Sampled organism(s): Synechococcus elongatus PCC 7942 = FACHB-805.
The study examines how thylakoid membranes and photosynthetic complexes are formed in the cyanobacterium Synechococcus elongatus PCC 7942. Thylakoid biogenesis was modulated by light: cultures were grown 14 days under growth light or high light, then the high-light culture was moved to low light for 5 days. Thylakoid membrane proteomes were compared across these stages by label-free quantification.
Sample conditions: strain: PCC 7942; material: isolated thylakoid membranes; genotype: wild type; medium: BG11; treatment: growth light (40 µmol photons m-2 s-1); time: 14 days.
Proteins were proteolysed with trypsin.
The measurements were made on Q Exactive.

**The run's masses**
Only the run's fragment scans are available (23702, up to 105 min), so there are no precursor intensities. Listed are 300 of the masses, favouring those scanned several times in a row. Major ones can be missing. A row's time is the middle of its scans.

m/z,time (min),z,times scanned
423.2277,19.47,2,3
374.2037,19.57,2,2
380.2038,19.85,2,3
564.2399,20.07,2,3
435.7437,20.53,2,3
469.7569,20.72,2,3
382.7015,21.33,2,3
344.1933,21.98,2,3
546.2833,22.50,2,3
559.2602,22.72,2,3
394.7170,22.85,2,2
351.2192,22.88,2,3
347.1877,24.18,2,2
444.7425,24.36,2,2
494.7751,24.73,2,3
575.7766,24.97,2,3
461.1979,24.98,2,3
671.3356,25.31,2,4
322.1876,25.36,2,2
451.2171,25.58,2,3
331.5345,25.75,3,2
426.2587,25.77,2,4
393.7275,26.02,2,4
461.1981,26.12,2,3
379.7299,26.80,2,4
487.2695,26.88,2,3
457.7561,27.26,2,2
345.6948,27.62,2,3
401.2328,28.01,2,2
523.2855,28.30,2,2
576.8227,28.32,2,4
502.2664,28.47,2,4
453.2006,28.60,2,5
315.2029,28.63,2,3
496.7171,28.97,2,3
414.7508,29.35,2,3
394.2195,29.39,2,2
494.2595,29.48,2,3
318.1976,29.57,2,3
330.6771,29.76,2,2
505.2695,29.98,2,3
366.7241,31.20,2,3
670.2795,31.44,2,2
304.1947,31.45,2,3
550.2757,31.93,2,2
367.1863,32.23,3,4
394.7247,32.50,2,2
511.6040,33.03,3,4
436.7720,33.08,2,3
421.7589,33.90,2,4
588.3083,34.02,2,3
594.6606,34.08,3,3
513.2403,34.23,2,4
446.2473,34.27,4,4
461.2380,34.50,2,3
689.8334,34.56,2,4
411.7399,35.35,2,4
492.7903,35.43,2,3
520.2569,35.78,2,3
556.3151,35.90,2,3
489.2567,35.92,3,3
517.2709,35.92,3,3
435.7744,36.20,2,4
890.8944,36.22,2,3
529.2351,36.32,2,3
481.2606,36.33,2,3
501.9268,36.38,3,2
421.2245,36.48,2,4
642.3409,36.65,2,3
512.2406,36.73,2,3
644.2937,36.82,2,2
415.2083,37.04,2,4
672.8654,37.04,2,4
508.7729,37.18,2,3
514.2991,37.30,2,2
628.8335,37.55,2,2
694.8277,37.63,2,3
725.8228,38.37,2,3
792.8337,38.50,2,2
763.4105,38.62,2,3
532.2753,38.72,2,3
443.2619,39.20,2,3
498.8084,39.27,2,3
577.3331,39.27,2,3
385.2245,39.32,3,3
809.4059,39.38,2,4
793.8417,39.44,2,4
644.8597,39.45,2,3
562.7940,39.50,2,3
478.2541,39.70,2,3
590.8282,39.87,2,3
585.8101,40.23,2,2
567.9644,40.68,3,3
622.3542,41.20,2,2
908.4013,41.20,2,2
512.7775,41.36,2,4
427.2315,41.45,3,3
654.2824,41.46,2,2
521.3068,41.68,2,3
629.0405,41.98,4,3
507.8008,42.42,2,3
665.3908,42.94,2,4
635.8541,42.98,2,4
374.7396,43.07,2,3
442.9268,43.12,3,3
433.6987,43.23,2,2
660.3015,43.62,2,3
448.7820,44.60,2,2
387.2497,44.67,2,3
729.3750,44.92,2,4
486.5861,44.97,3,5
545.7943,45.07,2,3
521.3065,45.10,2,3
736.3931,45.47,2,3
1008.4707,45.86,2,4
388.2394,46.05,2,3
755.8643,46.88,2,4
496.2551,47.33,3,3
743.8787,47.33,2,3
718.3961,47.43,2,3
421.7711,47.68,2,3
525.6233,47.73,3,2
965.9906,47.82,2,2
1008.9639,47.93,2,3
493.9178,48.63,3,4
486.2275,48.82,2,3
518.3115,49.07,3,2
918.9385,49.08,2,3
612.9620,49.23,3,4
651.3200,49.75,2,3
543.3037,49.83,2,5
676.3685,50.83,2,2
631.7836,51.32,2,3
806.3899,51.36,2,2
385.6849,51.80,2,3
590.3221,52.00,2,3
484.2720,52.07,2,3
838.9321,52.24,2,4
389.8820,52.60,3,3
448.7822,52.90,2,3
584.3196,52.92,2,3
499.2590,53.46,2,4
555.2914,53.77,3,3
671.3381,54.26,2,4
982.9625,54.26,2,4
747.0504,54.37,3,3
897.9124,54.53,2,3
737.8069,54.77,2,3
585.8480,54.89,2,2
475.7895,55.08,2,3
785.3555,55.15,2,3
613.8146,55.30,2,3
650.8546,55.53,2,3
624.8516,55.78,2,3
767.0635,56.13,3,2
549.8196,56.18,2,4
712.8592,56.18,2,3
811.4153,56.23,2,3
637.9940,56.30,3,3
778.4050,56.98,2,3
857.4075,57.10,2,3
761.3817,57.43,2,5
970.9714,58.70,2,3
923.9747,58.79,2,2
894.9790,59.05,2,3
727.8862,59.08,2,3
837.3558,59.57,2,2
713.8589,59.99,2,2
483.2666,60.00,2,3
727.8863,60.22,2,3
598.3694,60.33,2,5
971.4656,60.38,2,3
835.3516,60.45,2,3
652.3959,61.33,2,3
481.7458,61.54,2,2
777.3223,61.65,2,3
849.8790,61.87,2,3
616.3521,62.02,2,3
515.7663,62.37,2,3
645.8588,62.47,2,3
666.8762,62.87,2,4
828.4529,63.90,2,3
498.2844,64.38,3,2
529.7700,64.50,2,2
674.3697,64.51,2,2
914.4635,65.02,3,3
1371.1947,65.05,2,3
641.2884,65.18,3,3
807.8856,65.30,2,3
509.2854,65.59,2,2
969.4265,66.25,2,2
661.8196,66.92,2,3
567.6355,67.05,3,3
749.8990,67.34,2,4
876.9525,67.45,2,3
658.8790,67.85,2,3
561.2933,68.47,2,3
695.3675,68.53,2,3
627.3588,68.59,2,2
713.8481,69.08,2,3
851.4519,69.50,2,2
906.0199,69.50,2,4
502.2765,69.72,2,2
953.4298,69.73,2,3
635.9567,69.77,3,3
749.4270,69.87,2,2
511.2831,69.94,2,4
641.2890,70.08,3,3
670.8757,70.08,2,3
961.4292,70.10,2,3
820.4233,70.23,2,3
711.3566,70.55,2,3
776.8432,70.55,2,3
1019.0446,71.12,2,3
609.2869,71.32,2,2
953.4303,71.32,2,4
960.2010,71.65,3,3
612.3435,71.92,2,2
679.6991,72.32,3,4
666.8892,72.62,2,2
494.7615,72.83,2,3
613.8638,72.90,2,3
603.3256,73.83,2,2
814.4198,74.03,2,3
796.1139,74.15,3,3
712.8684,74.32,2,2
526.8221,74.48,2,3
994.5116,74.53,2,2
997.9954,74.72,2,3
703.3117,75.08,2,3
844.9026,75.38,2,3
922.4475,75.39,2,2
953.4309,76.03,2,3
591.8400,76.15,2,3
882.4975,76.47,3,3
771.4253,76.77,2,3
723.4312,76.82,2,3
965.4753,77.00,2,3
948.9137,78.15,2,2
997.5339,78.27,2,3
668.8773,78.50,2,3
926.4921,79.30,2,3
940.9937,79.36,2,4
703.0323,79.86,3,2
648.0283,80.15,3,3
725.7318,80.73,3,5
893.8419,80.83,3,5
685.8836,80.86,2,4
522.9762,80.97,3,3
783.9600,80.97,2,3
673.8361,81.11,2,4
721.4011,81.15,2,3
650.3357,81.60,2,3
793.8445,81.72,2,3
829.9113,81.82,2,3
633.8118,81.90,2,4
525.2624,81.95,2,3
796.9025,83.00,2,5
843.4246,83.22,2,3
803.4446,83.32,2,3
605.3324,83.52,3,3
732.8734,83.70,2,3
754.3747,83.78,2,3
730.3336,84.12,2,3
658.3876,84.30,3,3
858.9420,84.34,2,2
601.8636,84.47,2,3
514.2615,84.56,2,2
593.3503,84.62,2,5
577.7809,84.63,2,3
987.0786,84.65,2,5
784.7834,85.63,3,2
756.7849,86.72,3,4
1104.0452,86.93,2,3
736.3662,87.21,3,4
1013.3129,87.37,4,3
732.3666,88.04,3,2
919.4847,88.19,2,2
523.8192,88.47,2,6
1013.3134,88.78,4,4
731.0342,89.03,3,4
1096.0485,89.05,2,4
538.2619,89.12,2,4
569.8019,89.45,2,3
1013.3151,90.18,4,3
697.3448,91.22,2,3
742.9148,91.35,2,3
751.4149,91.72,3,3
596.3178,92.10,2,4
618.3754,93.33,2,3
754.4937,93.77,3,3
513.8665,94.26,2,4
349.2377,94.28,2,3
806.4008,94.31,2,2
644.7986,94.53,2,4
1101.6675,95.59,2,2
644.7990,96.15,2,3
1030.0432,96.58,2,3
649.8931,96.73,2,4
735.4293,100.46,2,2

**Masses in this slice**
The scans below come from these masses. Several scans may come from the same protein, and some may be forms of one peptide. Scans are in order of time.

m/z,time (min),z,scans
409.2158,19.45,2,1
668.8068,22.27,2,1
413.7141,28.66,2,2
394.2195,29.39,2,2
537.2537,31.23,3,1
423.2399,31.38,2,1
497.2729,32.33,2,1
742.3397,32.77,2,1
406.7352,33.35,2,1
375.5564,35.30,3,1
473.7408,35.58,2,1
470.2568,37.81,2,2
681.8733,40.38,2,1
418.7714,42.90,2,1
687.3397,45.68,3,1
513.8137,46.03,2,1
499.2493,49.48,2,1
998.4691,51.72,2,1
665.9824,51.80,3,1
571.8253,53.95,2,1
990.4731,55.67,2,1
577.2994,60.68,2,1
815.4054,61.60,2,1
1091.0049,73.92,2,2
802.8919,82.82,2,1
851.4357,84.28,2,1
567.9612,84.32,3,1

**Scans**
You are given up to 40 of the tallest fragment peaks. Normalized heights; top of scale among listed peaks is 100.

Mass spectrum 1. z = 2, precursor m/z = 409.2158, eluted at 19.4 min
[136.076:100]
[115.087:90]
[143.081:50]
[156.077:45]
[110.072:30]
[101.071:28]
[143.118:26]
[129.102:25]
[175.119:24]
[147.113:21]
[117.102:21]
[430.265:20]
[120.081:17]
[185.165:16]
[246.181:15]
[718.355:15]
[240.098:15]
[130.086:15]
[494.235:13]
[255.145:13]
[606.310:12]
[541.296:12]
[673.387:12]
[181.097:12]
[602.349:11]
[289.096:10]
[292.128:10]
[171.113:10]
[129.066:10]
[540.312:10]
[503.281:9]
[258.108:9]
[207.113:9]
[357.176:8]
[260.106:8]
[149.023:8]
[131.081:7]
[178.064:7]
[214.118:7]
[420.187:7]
Leading candidate: VC[Carbamidomethyl]QPSVK
Match confidence: high, 90%
Other contenders: none
Protein: Aspartate carbamoyltransferase catalytic subunit (pyrB, Q31QG7)
Annotated peaks: 147.113: y1 +K, 246.181: y2 +V, 430.265: y4 +PS, 718.355: y6 +C[Carbamidomethyl]Q, 260.106: b2 +VC[Carbamidomethyl], 129.102: y1-H2O, 130.086: y1-NH3, 540.312: y5-H2O, 541.296: y5-NH3, 101.071: immonium Q

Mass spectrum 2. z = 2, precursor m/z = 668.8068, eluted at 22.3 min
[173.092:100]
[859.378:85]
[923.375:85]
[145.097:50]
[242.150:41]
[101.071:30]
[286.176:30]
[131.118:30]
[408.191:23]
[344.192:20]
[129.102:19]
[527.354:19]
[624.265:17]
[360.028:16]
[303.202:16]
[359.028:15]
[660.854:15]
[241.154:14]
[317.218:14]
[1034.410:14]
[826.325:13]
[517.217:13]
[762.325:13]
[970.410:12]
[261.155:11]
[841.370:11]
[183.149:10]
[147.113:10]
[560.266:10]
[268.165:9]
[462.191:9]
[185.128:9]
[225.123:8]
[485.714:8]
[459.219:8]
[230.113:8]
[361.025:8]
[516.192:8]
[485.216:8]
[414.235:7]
Leading candidate: TAIQPSDTDM[Oxidation]GGK
Match confidence: very high, 99%
Other contenders: none
Protein: Photosystem II extrinsic protein O (psbO, P11472)
Annotated peaks: 147.113: y1 +K, 261.155: y3 +GG, 408.191: y4 +M[Oxidation], 624.265: y6 +TD, 826.325: y8 +SD, 923.375: y9 +P, 462.191: y9++, 173.092: b2 +TA, 286.176: b3 +I, 414.235: b4 +Q, 129.102: y1-H2O, 344.192: y4-CH4SO, 459.219: y5-CH4SO, 560.266: y6-CH4SO, 762.325: y8-CH4SO, 859.378: y9-CH4SO, 1034.410: y10-NH3, 517.217: y10-H2O++, 268.165: b3-H2O, 145.097: a2, 185.128: int(AI), 242.150: int(IQ), 516.192: int(PSDTD), 101.071: immonium Q

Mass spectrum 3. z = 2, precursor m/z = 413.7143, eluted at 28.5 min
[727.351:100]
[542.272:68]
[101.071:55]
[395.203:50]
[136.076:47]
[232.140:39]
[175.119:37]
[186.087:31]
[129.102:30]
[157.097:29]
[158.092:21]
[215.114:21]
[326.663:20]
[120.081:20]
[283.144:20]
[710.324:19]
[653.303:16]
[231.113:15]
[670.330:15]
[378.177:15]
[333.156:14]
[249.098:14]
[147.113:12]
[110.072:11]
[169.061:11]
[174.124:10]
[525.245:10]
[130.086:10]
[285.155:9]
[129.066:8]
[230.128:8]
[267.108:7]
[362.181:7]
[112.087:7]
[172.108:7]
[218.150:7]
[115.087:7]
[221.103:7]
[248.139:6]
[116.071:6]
Leading candidate: VGQFYGR
Match confidence: very high, 99%
Other contenders: none
Protein: Photosystem II extrinsic protein O (psbO, P11472)
Annotated peaks: 175.119: y1 +R, 232.140: y2 +G, 395.203: y3 +Y, 542.272: y4 +F, 670.330: y5 +Q, 727.351: y6 +G, 157.097: b2 +VG, 285.155: b3 +Q, 158.092: y1-NH3, 215.114: y2-NH3, 378.177: y3-NH3, 525.245: y4-NH3, 653.303: y5-NH3, 710.324: y6-NH3, 129.102: a2, 186.087: int(GQ), 333.156: int(GQF), 101.071: immonium Q, 112.087: immonium R-NH3, 120.081: immonium F, 136.076: immonium Y

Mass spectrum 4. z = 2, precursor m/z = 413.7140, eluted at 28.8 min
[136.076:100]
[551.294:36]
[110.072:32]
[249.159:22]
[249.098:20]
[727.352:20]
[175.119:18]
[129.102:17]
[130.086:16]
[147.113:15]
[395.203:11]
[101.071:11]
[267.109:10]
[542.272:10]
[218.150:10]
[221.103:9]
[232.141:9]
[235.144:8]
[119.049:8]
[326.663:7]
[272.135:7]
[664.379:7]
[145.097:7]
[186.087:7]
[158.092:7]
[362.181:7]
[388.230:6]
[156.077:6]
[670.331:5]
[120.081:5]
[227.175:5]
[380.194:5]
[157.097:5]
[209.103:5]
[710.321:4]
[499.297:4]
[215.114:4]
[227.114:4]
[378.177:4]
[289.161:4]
The same precursor as scan 3 and at about the same time. Recurring here: that scan's b2, y1, y2, y3, y4, y5 and y6.
Leading candidate: VGQFYGR
Match confidence: very high, 99%
Other contenders: none
Protein: Photosystem II extrinsic protein O (psbO, P11472)
Annotated peaks: 175.119: y1 +R, 232.141: y2 +G, 395.203: y3 +Y, 542.272: y4 +F, 670.331: y5 +Q, 727.352: y6 +G, 157.097: b2 +VG, 158.092: y1-NH3, 215.114: y2-NH3, 378.177: y3-NH3, 710.321: y6-NH3, 129.102: a2, 186.087: int(GQ), 101.071: immonium Q, 120.081: immonium F, 136.076: immonium Y

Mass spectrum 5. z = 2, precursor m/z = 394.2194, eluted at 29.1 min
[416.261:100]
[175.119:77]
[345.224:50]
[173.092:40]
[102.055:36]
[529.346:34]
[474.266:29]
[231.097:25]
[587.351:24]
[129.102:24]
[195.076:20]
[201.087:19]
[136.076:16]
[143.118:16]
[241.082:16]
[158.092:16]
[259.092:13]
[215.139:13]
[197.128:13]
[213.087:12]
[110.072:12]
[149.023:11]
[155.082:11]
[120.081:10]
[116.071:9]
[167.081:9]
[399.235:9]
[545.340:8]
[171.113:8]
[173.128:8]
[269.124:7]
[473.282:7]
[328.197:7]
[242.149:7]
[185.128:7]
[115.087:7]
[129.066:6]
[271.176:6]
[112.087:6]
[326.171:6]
Leading candidate: EEIAGIR
Match confidence: moderate, 80%
Other contenders: none
Protein: 5'-nucleotidase SurE (surE, Q31LH6), if the peptide is right
Annotated peaks: 175.119: y1 +R, 345.224: y3 +GI, 416.261: y4 +A, 529.346: y5 +I, 259.092: b2 +EE, 158.092: y1-NH3, 271.176: y2-NH3, 328.197: y3-NH3, 399.235: y4-NH3, 241.082: b2-H2O, 102.055: a1, 231.097: a2, 129.066: int(AG), 143.118: int(GI-CO), 171.113: int(GI), 185.128: int(IA), 242.149: int(IAG), 112.087: immonium R-NH3

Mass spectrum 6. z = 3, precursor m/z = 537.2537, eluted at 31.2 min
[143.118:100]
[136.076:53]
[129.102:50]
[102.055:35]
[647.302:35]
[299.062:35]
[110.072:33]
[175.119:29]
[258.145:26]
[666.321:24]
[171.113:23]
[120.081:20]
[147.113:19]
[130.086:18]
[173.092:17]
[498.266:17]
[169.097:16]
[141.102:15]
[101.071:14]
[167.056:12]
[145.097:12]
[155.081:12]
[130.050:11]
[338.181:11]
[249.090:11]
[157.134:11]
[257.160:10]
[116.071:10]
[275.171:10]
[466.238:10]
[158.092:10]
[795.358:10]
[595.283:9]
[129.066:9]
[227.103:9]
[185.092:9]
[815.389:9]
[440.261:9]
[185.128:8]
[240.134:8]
Leading candidate: KPEYEPAEAEQYR
Match confidence: very high, 98%
Other contenders: none
Protein: DUF4335 domain-containing protein (Synpcc7942_2456, Q31KD3)
Annotated peaks: 175.119: y1 +R, 338.181: y2 +Y, 466.238: y3 +Q, 595.283: y4 +E, 666.321: y5 +A, 795.358: y6 +E, 647.302: b5, 815.389: b7 +PA, 158.092: y1-NH3, 169.097: b3-H2O++, 101.071: immonium Q, 102.055: immonium E, 136.076: immonium Y

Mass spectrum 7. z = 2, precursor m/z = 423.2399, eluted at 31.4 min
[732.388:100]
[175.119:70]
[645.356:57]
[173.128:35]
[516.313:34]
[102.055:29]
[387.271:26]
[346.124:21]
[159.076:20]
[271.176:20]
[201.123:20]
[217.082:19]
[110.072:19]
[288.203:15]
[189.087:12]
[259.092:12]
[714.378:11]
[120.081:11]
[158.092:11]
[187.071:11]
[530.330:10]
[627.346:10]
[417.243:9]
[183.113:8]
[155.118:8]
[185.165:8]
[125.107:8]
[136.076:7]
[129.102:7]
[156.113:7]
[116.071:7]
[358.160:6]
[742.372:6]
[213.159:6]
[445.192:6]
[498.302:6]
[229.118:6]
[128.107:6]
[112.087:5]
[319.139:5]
Leading candidate: LSEEVLR
Match confidence: very high, 99%
Other contenders: none
Protein: Small ribosomal subunit protein bS6 (rpsF, Q31SC5)
Annotated peaks: 175.119: y1 +R, 288.203: y2 +L, 387.271: y3 +V, 516.313: y4 +E, 645.356: y5 +E, 732.388: y6 +S, 201.123: b2 +LS, 158.092: y1-NH3, 271.176: y2-NH3, 498.302: y4-H2O, 627.346: y5-H2O, 714.378: y6-H2O, 183.113: b2-H2O, 173.128: a2, 185.165: int(VL-CO), 189.087: int(SE-CO), 213.159: int(VL), 217.082: int(SE), 229.118: int(EV), 259.092: int(EE), 346.124: int(SEE), 358.160: int(EEV), 445.192: int(SEEV), 102.055: immonium E, 112.087: immonium R-NH3

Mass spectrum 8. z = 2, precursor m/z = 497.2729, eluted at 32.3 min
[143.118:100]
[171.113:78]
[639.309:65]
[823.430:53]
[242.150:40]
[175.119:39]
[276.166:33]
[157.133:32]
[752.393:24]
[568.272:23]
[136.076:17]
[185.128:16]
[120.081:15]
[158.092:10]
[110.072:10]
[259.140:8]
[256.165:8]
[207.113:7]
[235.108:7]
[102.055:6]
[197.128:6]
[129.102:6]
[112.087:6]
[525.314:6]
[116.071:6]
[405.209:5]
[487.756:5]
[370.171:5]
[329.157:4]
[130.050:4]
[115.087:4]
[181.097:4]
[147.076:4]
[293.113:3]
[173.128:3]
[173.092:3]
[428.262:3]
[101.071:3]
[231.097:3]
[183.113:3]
Leading candidate: AVAIAYETR
Match confidence: very high, 99%
Other contenders: none
Protein: 4-hydroxy-3-methylbut-2-enyl diphosphate reductase (ispH, Q31S64)
Annotated peaks: 175.119: y1 +R, 276.166: y2 +T, 405.209: y3 +E, 568.272: y4 +Y, 639.309: y5 +A, 752.393: y6 +I, 823.430: y7 +A, 171.113: b2 +AV, 242.150: b3 +A, 158.092: y1-NH3, 259.140: y2-NH3, 143.118: a2, 157.133: int(AI-CO), 185.128: int(AI), 207.113: int(AY-CO), 231.097: int(ET), 235.108: int(AY), 256.165: int(AIA), 293.113: int(YE), 102.055: immonium E, 112.087: immonium R-NH3, 136.076: immonium Y

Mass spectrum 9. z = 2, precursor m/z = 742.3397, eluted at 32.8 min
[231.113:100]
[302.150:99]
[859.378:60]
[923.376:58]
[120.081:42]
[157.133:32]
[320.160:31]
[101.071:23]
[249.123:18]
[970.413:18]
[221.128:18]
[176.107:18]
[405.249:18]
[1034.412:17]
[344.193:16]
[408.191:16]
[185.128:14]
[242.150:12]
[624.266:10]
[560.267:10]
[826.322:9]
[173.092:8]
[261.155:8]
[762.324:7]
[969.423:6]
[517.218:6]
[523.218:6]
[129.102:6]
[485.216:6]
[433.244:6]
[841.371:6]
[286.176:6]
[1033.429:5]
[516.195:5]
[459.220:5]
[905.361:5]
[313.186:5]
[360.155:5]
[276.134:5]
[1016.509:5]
Relative to scan 2, the neutral mass is about 147.07 Da heavier. The peaks in common include that scan's y3, y4, y6, y8 and y9. Shifted by that mass: scan 2's b2 to 320.160 (b3 here), b3 to 433.244 (b4 here).
Leading candidate: FTAIQPSDTDM[Oxidation]GGK
Match confidence: very high, 99%
Other contenders: none
Protein: Photosystem II extrinsic protein O (psbO, P11472)
Annotated peaks: 261.155: y3 +GGK, 408.191: y4 +M[Oxidation], 523.218: y5 +D, 624.266: y6 +T, 826.322: y8 +SD, 923.376: y9 +P, 249.123: b2 +FT, 320.160: b3 +A, 433.244: b4 +I, 129.102: y1-H2O, 344.193: y4-CH4SO, 459.220: y5-CH4SO, 560.267: y6-CH4SO, 762.324: y8-CH4SO, 859.378: y9-CH4SO, 905.361: y9-H2O, 1033.429: y10-H2O, 1034.412: y10-NH3, 517.218: y10-H2O++, 231.113: b2-H2O, 302.150: b3-H2O, 221.128: a2, 405.249: a4, 157.133: int(AI-CO), 173.092: int(TA), 185.128: int(AI), 242.150: int(IQ), 286.176: int(TAI), 313.186: int(AIQ), 516.195: int(PSDTD), 101.071: immonium Q, 120.081: immonium F

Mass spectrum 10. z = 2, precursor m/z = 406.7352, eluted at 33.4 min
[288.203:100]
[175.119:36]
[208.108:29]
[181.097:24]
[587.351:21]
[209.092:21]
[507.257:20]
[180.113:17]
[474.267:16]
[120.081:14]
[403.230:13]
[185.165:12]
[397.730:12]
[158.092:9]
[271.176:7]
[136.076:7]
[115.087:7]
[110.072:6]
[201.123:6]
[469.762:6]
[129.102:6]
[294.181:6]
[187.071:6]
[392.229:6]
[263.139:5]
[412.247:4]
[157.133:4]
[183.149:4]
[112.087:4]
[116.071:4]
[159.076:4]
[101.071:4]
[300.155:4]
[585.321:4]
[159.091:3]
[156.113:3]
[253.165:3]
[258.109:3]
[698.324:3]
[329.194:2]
Leading candidate: QPLADLR
Match confidence: high, 90%
Other contenders: none
Protein: DUF4335 domain-containing protein (Synpcc7942_2456, Q31KD3)
Annotated peaks: 175.119: y1 +R, 288.203: y2 +L, 403.230: y3 +D, 474.267: y4 +A, 587.351: y5 +L, 294.181: y5++, 158.092: y1-NH3, 271.176: y2-NH3, 208.108: b2-H2O, 209.092: b2-NH3, 392.229: b4-H2O, 507.257: b5-H2O, 101.071: a1, 397.730: p-H2O++, 159.076: int(AD-CO), 187.071: int(AD), 300.155: int(LAD), 112.087: immonium R-NH3

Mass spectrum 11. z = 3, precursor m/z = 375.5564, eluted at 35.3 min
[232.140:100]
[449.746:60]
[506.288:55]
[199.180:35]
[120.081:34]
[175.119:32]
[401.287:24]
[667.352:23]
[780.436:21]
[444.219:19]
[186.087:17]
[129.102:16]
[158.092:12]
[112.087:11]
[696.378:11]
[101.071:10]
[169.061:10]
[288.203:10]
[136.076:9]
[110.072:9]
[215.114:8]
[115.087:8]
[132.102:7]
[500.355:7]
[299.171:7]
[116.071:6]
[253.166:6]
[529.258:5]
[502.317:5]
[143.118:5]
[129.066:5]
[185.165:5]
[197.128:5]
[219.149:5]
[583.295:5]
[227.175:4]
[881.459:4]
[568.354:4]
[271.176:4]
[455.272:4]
Leading candidate: ILGQLRPDGR
Match confidence: very high, 99%
Other contenders: none
Protein: Uncharacterized protein (sek0026, Q8GAA4)
Annotated peaks: 175.119: y1 +R, 232.140: y2 +G, 444.219: y4 +PD, 449.746: y8++, 506.288: y9++ +L, 227.175: b2 +IL, 158.092: y1-NH3, 215.114: y2-NH3, 583.295: y5-NH3, 696.378: y6-NH3, 881.459: y8-NH3, 199.180: a2, 186.087: int(GQ), 299.171: int(LGQ), 455.272: int(GQLR), 101.071: immonium Q, 112.087: immonium R-NH3

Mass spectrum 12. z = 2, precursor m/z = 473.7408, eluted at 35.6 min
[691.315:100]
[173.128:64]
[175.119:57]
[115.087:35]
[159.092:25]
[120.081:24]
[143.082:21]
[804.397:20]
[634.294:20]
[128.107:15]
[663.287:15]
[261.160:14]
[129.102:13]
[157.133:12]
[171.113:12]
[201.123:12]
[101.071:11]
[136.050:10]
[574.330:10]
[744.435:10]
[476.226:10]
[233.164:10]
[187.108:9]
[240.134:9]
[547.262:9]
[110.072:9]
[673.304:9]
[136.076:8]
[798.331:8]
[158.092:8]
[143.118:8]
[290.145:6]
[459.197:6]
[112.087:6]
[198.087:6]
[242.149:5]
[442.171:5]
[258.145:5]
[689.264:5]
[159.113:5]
Leading candidate: AAIGSAWDR
Match confidence: very high, 99%
Other contenders: none
Protein: DUF4335 domain-containing protein (Synpcc7942_2456, Q31KD3)
Annotated peaks: 175.119: y1 +R, 290.145: y2 +D, 476.226: y3 +W, 547.262: y4 +A, 634.294: y5 +S, 691.315: y6 +G, 804.397: y7 +I, 143.082: b2 +AA, 158.092: y1-NH3, 459.197: y3-NH3, 673.304: y6-H2O, 115.087: a2, 143.118: int(IG-CO), 171.113: int(IG), 240.134: int(IGS-H2O), 242.149: int(AIG), 258.145: int(IGS), 112.087: immonium R-NH3, 159.092: immonium W

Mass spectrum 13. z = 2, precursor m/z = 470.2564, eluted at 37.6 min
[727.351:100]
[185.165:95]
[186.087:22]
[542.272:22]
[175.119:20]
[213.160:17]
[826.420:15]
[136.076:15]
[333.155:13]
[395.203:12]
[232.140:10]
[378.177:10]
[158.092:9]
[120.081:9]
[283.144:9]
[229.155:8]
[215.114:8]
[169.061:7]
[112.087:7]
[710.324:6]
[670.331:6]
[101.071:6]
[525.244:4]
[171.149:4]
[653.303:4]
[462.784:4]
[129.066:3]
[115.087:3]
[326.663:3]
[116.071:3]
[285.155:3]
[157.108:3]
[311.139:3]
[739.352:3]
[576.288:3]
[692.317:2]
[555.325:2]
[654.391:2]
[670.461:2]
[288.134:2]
Against scan 3, this peptide measures about 113.08 Da heavier. The peaks in common include scan 3's y1, y2, y3, y4, y5 and y6.
Leading candidate: LVGQFYGR
Match confidence: very high, 99%
Other contenders: none
Protein: Photosystem II extrinsic protein O (psbO, P11472)
Annotated peaks: 175.119: y1 +R, 232.140: y2 +G, 395.203: y3 +Y, 542.272: y4 +F, 670.331: y5 +Q, 727.351: y6 +G, 826.420: y7 +V, 213.160: b2 +LV, 157.108: y1-H2O, 158.092: y1-NH3, 215.114: y2-NH3, 378.177: y3-NH3, 525.244: y4-NH3, 653.303: y5-NH3, 710.324: y6-NH3, 185.165: a2, 186.087: int(GQ), 283.144: int(FY-CO), 285.155: int(VGQ), 311.139: int(FY), 333.155: int(GQF), 101.071: immonium Q, 112.087: immonium R-NH3, 120.081: immonium F, 136.076: immonium Y

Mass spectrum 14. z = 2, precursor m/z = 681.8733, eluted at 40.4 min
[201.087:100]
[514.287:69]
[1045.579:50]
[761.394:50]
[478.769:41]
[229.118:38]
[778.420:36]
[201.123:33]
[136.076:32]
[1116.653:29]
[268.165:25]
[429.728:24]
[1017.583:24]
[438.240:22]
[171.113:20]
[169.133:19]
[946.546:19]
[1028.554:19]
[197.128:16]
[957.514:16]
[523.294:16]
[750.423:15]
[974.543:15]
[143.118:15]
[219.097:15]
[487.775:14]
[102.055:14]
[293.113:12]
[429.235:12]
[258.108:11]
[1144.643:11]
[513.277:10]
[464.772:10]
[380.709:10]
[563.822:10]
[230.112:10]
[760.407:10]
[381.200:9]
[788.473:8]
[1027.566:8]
Leading candidate: QEVRPPAPVAVEA
Match confidence: very high, 99%
Other contenders: none
Protein: Small ribosomal subunit protein bS6 (rpsF, Q31SC5)
Annotated peaks: 219.097: y2 +EA, 258.108: b2 +QE, 513.277: b4 +VR, 778.420: b7 +PPA, 438.240: b8++ +P, 974.543: b9 +V, 487.775: b9++, 1045.579: b10 +A, 523.294: b10++, 1144.643: b11 +V, 201.087: y2-H2O, 760.407: b7-H2O, 761.394: b7-NH3, 380.709: b7-H2O++, 381.200: b7-NH3++, 429.235: b8-H2O++, 429.728: b8-NH3++, 957.514: b9-NH3, 478.769: b9-H2O++, 1027.566: b10-H2O, 1028.554: b10-NH3, 514.287: b10-H2O++, 563.822: b11-H2O++, 230.112: a2, 750.423: a7, 946.546: a9, 1017.583: a10, 1116.653: a11, 143.118: int(VA-CO), 169.133: int(PV-CO), 171.113: int(VA), 197.128: int(PV), 201.123: int(EV-CO), 229.118: int(EV), 268.165: int(APV), 102.055: immonium E

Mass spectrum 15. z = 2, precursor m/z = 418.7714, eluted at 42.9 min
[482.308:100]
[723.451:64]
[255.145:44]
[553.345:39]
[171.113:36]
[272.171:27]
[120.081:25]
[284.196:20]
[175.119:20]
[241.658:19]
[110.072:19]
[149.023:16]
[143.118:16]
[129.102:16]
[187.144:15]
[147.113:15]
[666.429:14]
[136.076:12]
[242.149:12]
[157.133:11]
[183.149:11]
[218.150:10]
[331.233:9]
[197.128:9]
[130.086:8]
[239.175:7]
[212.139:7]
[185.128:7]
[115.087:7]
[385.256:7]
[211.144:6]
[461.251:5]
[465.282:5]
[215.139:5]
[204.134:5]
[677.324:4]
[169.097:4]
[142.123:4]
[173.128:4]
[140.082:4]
Leading candidate: IGLAPLPR
Match confidence: high, 90%
Other contenders: LGIAPLPR (very low, 10%)
The I/L forms fit the peaks equally well.
Protein: DUF4335 domain-containing protein (Synpcc7942_2456, Q31KD3)
Annotated peaks (best match): 175.119: y1 +R, 272.171: y2 +P, 385.256: y3 +L, 482.308: y4 +P, 241.658: y4++, 553.345: y5 +A, 666.429: y6 +L, 723.451: y7 +G, 171.113: b2 +IG, 284.196: b3 +L, 255.145: y2-NH3, 465.282: y4-NH3, 143.118: a2, 157.133: int(LA-CO), 169.097: int(AP), 183.149: int(PL-CO), 185.128: int(LA), 211.144: int(PL), 242.149: int(GLA)

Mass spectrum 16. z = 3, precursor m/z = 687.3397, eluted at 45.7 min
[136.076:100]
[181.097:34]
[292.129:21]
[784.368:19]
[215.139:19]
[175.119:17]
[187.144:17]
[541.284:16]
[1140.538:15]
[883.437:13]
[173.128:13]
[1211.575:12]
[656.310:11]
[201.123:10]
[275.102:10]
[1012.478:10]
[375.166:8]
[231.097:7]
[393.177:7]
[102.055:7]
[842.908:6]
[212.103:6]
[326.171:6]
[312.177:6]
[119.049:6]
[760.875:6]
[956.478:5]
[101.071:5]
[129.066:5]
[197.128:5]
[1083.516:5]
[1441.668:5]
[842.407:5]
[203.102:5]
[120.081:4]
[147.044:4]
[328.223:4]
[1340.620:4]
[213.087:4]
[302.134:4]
Leading candidate: YQTLLTEAGAEVQDTQHR
Match confidence: very high, 99%
Other contenders: none
Protein: Small ribosomal subunit protein bS6 (rpsF, Q31SC5)
Annotated peaks: 175.119: y1 +R, 312.177: y2 +H, 541.284: y4 +TQ, 656.310: y5 +D, 784.368: y6 +Q, 883.437: y7 +V, 1012.478: y8 +E, 1083.516: y9 +A, 1140.538: y10 +G, 1211.575: y11 +A, 1340.620: y12 +E, 1441.668: y13 +T, 292.129: b2 +YQ, 393.177: b3 +T, 275.102: b2-NH3, 375.166: b3-H2O, 129.066: int(AG), 187.144: int(TL-CO), 197.128: int(TL-H2O), 203.102: int(TE-CO), 213.087: int(TE-H2O), 215.139: int(TL), 231.097: int(TE), 302.134: int(TEA), 328.223: int(TLL), 101.071: immonium Q, 102.055: immonium E, 136.076: immonium Y

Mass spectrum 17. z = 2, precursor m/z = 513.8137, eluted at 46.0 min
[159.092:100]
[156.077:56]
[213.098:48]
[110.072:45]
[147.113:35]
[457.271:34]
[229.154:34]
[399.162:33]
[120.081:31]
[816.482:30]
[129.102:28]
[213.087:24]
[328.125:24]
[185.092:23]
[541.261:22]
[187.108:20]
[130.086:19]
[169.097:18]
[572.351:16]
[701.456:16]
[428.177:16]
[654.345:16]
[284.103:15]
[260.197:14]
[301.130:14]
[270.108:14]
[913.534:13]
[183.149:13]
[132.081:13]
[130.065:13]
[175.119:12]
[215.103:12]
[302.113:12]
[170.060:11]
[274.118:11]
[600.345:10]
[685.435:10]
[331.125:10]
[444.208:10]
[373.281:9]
Leading candidate: LPDSQILLK
Match confidence: very high, 99%
Other contenders: none
Protein: a variant or close relative of DUF4335 domain-containing protein (Synpcc7942_2456, Q31KD3)
Annotated peaks: 147.113: y1 +K, 260.197: y2 +L, 373.281: y3 +L, 701.456: y6 +SQI, 816.482: y7 +D, 913.534: y8 +P, 457.271: y8++, 541.261: b5, 654.345: b6 +I, 129.102: y1-H2O, 130.086: y1-NH3, 183.149: a2, 331.125: int(DSQ), 428.177: int(PDSQ), 444.208: int(DSQI)

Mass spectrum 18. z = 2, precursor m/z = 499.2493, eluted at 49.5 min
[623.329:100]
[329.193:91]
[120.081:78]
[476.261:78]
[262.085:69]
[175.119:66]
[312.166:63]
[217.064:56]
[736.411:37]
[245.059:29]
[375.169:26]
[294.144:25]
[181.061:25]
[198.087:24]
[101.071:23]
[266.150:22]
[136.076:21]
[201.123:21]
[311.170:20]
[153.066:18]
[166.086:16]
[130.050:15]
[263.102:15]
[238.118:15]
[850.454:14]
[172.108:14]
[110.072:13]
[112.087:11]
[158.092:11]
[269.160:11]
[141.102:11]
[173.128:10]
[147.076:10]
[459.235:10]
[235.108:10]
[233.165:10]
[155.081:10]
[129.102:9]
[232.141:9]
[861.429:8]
Leading candidate: M[Oxidation]NLFFPGR
Match confidence: very high, 99%
Other contenders: none
Protein: Uncharacterized protein (sek0026, Q8GAA4)
Annotated peaks: 175.119: y1 +R, 232.141: y2 +G, 329.193: y3 +P, 476.261: y4 +F, 623.329: y5 +F, 312.166: y5++, 736.411: y6 +L, 850.454: y7 +N, 262.085: b2 +M[Oxidation]N, 375.169: b3 +L, 158.092: y1-NH3, 459.235: y4-NH3, 198.087: b2-CH4SO, 245.059: b2-NH3, 311.170: b3-CH4SO, 155.081: int(PG), 112.087: immonium R-NH3, 120.081: immonium F

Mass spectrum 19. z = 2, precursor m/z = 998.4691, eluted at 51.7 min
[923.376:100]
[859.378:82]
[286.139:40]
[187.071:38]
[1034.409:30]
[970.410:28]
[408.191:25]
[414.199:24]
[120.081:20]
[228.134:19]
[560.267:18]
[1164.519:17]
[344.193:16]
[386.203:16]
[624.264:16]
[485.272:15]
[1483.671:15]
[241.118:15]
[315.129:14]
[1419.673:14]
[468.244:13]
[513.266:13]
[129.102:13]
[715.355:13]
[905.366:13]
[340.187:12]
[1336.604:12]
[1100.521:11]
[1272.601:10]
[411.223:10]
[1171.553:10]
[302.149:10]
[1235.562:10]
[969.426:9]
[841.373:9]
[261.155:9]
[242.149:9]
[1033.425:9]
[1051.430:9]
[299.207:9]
Relative to scan 9, the neutral mass is about 512.26 Da heavier. Recurring here: that scan's y3, y4, y6 and y9.
Leading candidate: GEVAGVFTAIQPSDTDM[Oxidation]GGK
Match confidence: very high, 99%
Other contenders: none
Protein: Photosystem II extrinsic protein O (psbO, P11472)
Annotated peaks: 261.155: y3 +GGK, 408.191: y4 +M[Oxidation], 624.264: y6 +TD, 923.376: y9 +PSD, 1051.430: y10 +Q, 1164.519: y11 +I, 1235.562: y12 +A, 1336.604: y13 +T, 1483.671: y14 +F, 187.071: b2 +GE, 286.139: b3 +V, 414.199: b5 +AG, 513.266: b6 +V, 129.102: y1-H2O, 344.193: y4-CH4SO, 560.267: y6-CH4SO, 859.378: y9-CH4SO, 905.366: y9-H2O, 1033.425: y10-H2O, 1034.409: y10-NH3, 1100.521: y11-CH4SO, 1171.553: y12-CH4SO, 1272.601: y13-CH4SO, 1419.673: y14-CH4SO, 386.203: a5, 485.272: a6, 228.134: int(VAG), 242.149: int(IQ), 120.081: immonium F

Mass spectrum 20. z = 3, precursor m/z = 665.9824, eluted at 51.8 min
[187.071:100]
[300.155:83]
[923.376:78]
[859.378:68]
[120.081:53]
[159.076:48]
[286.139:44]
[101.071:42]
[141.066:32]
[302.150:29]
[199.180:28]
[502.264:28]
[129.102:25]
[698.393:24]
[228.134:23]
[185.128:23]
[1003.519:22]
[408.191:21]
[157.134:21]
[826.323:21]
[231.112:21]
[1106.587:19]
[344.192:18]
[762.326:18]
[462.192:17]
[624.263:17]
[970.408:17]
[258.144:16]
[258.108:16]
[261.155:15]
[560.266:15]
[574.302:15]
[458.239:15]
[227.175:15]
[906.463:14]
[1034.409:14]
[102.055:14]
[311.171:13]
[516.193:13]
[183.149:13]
Same neutral mass as scan 19, at another charge and at about the same time. The peaks in common include scan 19's b2, b3, y3, y4, y6 and y9.
Leading candidate: GEVAGVFTAIQPSDTDM[Oxidation]GGK
Match confidence: high, 90%
Other contenders: none
Protein: Photosystem II extrinsic protein O (psbO, P11472)
Annotated peaks: 261.155: y3 +GGK, 408.191: y4 +M[Oxidation], 624.263: y6 +TD, 826.323: y8 +SD, 923.376: y9 +P, 462.192: y9++, 187.071: b2 +GE, 286.139: b3 +V, 129.102: y1-H2O, 344.192: y4-CH4SO, 560.266: y6-CH4SO, 762.326: y8-CH4SO, 859.378: y9-CH4SO, 1034.409: y10-NH3, 159.076: a2, 258.144: a3, 228.134: int(VAG), 300.155: int(EVA), 516.193: int(PSDTD), 101.071: immonium Q, 102.055: immonium E, 120.081: immonium F

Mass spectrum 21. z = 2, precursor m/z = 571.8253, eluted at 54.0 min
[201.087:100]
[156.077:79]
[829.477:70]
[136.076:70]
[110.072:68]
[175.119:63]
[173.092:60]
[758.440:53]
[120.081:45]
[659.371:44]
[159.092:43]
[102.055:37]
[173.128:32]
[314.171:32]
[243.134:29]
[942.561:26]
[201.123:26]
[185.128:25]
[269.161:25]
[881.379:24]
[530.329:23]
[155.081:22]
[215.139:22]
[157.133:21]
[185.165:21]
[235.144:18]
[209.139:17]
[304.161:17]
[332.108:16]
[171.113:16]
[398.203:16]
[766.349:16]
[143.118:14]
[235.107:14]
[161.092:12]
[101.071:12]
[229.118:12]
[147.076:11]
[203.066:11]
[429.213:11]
Leading candidate: AEIAVELLER
Match confidence: very high, 99%
Other contenders: none
Protein: 5'-nucleotidase SurE (surE, Q31LH6)
Annotated peaks: 175.119: y1 +R, 304.161: y2 +E, 530.329: y4 +LL, 659.371: y5 +E, 758.440: y6 +V, 829.477: y7 +A, 942.561: y8 +I, 201.087: b2 +AE, 314.171: b3 +I, 173.092: a2, 102.055: immonium E

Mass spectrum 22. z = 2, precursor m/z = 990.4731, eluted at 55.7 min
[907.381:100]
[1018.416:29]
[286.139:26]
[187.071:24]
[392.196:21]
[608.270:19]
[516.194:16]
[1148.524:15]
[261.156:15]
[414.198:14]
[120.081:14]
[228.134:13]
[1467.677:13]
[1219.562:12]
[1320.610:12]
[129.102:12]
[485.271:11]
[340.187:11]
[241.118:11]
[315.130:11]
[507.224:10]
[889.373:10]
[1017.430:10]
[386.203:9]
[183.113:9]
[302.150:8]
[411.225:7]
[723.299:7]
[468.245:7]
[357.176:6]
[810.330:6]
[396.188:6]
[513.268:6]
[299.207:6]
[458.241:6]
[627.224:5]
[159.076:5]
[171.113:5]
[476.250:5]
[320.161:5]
Compared with scan 19, this peptide measures about 15.99 Da lighter. Recurring here: that scan's b2, b3, b5, b6 and y3. Shifted by that mass: that scan's y4 to 392.196, y6 to 608.270, y9 to 907.381, y11 to 1148.524, y12 to 1219.562.
Leading candidate: GEVAGVFTAIQPSDTDMGGK
Match confidence: very high, 99%
Other contenders: none
Protein: Photosystem II extrinsic protein O (psbO, P11472)
Annotated peaks: 261.156: y3 +GGK, 392.196: y4 +M, 507.224: y5 +D, 608.270: y6 +T, 723.299: y7 +D, 810.330: y8 +S, 907.381: y9 +P, 1148.524: y11 +IQ, 1219.562: y12 +A, 1320.610: y13 +T, 1467.677: y14 +F, 187.071: b2 +GE, 286.139: b3 +V, 357.176: b4 +A, 414.198: b5 +G, 513.268: b6 +V, 129.102: y1-H2O, 889.373: y9-H2O, 1017.430: y10-H2O, 1018.416: y10-NH3, 396.188: b5-H2O, 159.076: a2, 386.203: a5, 485.271: a6, 171.113: int(VA), 228.134: int(VAG), 302.150: int(FTA-H2O), 320.161: int(FTA), 516.194: int(PSDTD), 120.081: immonium F

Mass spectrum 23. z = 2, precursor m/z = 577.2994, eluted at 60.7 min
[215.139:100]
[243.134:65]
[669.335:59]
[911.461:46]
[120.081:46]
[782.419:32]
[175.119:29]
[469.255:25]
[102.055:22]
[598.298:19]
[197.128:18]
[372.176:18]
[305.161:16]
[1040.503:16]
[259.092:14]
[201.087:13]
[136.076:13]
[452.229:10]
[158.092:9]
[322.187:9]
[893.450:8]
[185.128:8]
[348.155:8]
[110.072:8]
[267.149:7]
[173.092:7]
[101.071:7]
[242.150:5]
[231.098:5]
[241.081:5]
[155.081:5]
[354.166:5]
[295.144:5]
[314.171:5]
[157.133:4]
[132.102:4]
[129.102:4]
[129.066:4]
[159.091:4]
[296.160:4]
Leading candidate: LEEIAEFFR
Match confidence: very high, 99%
Other contenders: none
Protein: Inorganic pyrophosphatase (ppa, Q31NF6)
Annotated peaks: 175.119: y1 +R, 322.187: y2 +F, 469.255: y3 +F, 598.298: y4 +E, 669.335: y5 +A, 782.419: y6 +I, 911.461: y7 +E, 1040.503: y8 +E, 243.134: b2 +LE, 372.176: b3 +E, 158.092: y1-NH3, 305.161: y2-NH3, 452.229: y3-NH3, 893.450: y7-H2O, 354.166: b3-H2O, 215.139: a2, 157.133: int(IA-CO), 173.092: int(AE-CO), 185.128: int(IA), 201.087: int(AE), 231.098: int(EE-CO), 241.081: int(EE-H2O), 259.092: int(EE), 267.149: int(FF-CO), 295.144: int(FF), 296.160: int(EIA-H2O), 314.171: int(EIA), 348.155: int(AEF), 102.055: immonium E, 120.081: immonium F

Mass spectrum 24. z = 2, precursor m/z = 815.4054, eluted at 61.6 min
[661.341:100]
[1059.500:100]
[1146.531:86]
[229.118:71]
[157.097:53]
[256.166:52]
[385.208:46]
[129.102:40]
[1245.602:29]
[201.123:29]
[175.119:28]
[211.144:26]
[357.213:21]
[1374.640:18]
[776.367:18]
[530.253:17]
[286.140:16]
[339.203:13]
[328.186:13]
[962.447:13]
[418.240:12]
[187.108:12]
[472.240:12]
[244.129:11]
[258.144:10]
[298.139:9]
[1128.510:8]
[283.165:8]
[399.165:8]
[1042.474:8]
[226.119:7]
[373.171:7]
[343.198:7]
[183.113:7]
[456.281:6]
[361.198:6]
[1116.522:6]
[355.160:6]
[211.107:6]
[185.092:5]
Leading candidate: GVVEVSPWDGWGSVR
Match confidence: very high, 99%
Other contenders: none
Protein: DUF4335 domain-containing protein (Synpcc7942_2456, Q31KD3)
Annotated peaks: 175.119: y1 +R, 418.240: y4 +GSV, 661.341: y6 +GW, 776.367: y7 +D, 962.447: y8 +W, 1059.500: y9 +P, 530.253: y9++, 1146.531: y10 +S, 1245.602: y11 +V, 1374.640: y12 +E, 157.097: b2 +GV, 256.166: b3 +V, 385.208: b4 +E, 1042.474: y9-NH3, 129.102: a2, 357.213: a4, 185.092: int(SP), 187.108: int(VS), 201.123: int(VE-CO), 211.107: int(VE-H2O), 226.119: int(GSV-H2O), 229.118: int(VE), 244.129: int(GSV), 328.186: int(VVE), 399.165: int(PWD)

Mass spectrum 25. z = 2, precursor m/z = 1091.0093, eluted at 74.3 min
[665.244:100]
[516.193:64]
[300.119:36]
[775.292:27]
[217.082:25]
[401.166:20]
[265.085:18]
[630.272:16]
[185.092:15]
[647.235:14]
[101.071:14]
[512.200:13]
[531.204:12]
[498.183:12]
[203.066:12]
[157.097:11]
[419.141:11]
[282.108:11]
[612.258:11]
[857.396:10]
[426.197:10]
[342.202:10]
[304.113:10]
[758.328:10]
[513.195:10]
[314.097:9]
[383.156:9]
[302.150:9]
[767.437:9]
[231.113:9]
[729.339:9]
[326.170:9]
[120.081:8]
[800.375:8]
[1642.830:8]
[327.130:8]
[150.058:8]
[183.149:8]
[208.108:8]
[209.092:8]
Leading candidate: VDGATGEVAGVFTAIQPSDTDM
Match confidence: high, 90%
Other contenders: none
Protein: Photosystem II extrinsic protein O (psbO, P11472)
Annotated peaks: 150.058: y1 +M, 265.085: y2 +D, 665.244: y6, 630.272: b7, 729.339: b8 +V, 800.375: b9 +A, 857.396: b10 +G, 647.235: y6-H2O, 775.292: y7-H2O, 426.197: b5-H2O, 612.258: b7-H2O, 282.108: int(PSD-H2O), 300.119: int(PSD), 304.113: int(SDT), 401.166: int(PSDT), 419.141: int(SDTD), 516.193: int(PSDTD), 101.071: immonium Q, 120.081: immonium F

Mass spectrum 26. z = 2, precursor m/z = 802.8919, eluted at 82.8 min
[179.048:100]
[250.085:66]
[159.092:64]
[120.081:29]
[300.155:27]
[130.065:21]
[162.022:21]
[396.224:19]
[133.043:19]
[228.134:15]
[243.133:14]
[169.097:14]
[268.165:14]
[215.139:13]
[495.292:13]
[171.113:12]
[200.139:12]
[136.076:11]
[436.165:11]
Leading candidate: IEGLFDPAVQVWAC[Carbamidomethyl]
Match confidence: moderate, 80%
Other contenders: none
Protein: 5'-nucleotidase SurE (surE, Q31LH6), if the peptide is right
Annotated peaks: 179.048: y1 +C[Carbamidomethyl], 250.085: y2 +A, 436.165: y3 +W, 243.133: b2 +IE, 300.155: b3 +G, 215.139: a2, 169.097: int(PA), 171.113: int(GL), 200.139: int(VQ-CO), 228.134: int(VQ), 268.165: int(PAV), 396.224: int(PAVQ), 495.292: int(PAVQV), 120.081: immonium F, 133.043: immonium C(cam), 159.092: immonium W

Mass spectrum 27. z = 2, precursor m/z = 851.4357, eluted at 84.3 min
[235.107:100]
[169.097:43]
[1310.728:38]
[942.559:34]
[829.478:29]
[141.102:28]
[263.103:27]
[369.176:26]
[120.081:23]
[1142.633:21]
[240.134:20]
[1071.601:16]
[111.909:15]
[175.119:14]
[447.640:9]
Compared with scan 21, this peptide measures about 559.22 Da heavier. The peaks in common include scan 21's y1, y7 and y8.
Leading candidate: DFEPAAEIAVELLER
Match confidence: very high, 99%
Other contenders: none
Protein: 5'-nucleotidase SurE (surE, Q31LH6)
Annotated peaks: 175.119: y1 +R, 829.478: y7, 942.559: y8 +I, 1071.601: y9 +E, 1142.633: y10 +A, 1310.728: y12 +PA, 263.103: b2 +DF, 235.107: a2, 141.102: int(PA-CO), 169.097: int(PA), 240.134: int(PAA), 369.176: int(EPAA), 120.081: immonium F

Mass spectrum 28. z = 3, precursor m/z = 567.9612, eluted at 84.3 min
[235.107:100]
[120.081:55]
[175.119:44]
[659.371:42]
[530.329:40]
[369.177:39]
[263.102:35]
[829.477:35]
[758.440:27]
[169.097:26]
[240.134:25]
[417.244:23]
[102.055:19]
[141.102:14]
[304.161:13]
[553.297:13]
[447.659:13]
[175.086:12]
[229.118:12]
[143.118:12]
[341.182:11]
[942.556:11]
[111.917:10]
Same neutral mass as scan 27, in a different charge state and at about the same time. Recurring here: that scan's b2, y1, y7 and y8.
Leading candidate: DFEPAAEIAVELLER
Match confidence: very high, 99%
Other contenders: none
Protein: 5'-nucleotidase SurE (surE, Q31LH6)
Annotated peaks: 175.119: y1 +R, 304.161: y2 +E, 417.244: y3 +L, 530.329: y4 +L, 659.371: y5 +E, 758.440: y6 +V, 829.477: y7 +A, 942.556: y8 +I, 263.102: b2 +DF, 235.107: a2, 141.102: int(PA-CO), 169.097: int(PA), 229.118: int(VE), 240.134: int(PAA), 369.177: int(EPAA), 553.297: int(PAAEIA), 102.055: immonium E, 120.081: immonium F

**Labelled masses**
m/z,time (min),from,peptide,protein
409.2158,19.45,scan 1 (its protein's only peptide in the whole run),VC[Carbamidomethyl]QPSVK,pyrB (rests on one peptide)
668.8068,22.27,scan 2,TAIQPSDTDM[Oxidation]GGK,psbO
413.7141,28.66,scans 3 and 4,VGQFYGR,psbO
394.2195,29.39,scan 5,EEIAGIR (uncertain),"surE, if the peptide is right"
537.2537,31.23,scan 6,KPEYEPAEAEQYR,DUF4335 domain-containing protein (Q31KD3)
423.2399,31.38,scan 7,LSEEVLR,rpsF
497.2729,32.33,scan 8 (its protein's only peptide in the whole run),AVAIAYETR,ispH (rests on one peptide)
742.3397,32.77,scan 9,FTAIQPSDTDM[Oxidation]GGK,psbO
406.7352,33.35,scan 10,QPLADLR,DUF4335 domain-containing protein (Q31KD3)
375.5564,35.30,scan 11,ILGQLRPDGR,Uncharacterized protein (Q8GAA4)
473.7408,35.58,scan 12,AAIGSAWDR,DUF4335 domain-containing protein (Q31KD3)
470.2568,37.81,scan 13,LVGQFYGR,psbO
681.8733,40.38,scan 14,QEVRPPAPVAVEA,rpsF
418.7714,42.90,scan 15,IGLAPLPR,DUF4335 domain-containing protein (Q31KD3)
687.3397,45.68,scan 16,YQTLLTEAGAEVQDTQHR,rpsF
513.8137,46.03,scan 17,LPDSQILLK,a variant or close relative of DUF4335 domain-containing protein (Q31KD3)
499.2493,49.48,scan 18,M[Oxidation]NLFFPGR,Uncharacterized protein (Q8GAA4)
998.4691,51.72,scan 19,GEVAGVFTAIQPSDTDM[Oxidation]GGK,psbO
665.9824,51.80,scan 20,GEVAGVFTAIQPSDTDM[Oxidation]GGK,psbO
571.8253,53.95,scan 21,AEIAVELLER,surE
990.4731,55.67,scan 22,GEVAGVFTAIQPSDTDMGGK,psbO
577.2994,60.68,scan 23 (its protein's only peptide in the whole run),LEEIAEFFR,ppa (rests on one peptide)
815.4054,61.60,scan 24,GVVEVSPWDGWGSVR,DUF4335 domain-containing protein (Q31KD3)
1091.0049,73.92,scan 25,VDGATGEVAGVFTAIQPSDTDM,psbO
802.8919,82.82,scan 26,IEGLFDPAVQVWAC[Carbamidomethyl] (uncertain),"surE, if the peptide is right"
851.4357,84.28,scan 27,DFEPAAEIAVELLER,surE
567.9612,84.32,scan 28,DFEPAAEIAVELLER,surE

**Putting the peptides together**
- Scans 2, 3, 4, 9, 13, 19, 20, 22 and 25: 6 peptides of Photosystem II extrinsic protein O (psbO, P11472). These scans cover residues 233-257 and 264-271 of its 277 residues.
- Scans 6, 10, 12, 15, 17 and 24: 6 peptides of DUF4335 domain-containing protein (Synpcc7942_2456, Q31KD3) or of its close relatives.
- Scans 7, 14 and 16: 3 peptides of Small ribosomal subunit protein bS6 (rpsF, Q31SC5). These scans cover residues 28-45, 83-89 and 95-107 of its 107 residues.
- Scans 11 and 18: 2 peptides of Uncharacterized protein (sek0026, Q8GAA4). These scans cover residues 81-88 and 124-133 of its 227 residues.
- Scans 21, 27 and 28: 2 peptides of 5'-nucleotidase SurE (surE, Q31LH6). These scans cover residues 138-152 of its 258 residues. Scans 5 and 26 may belong here too.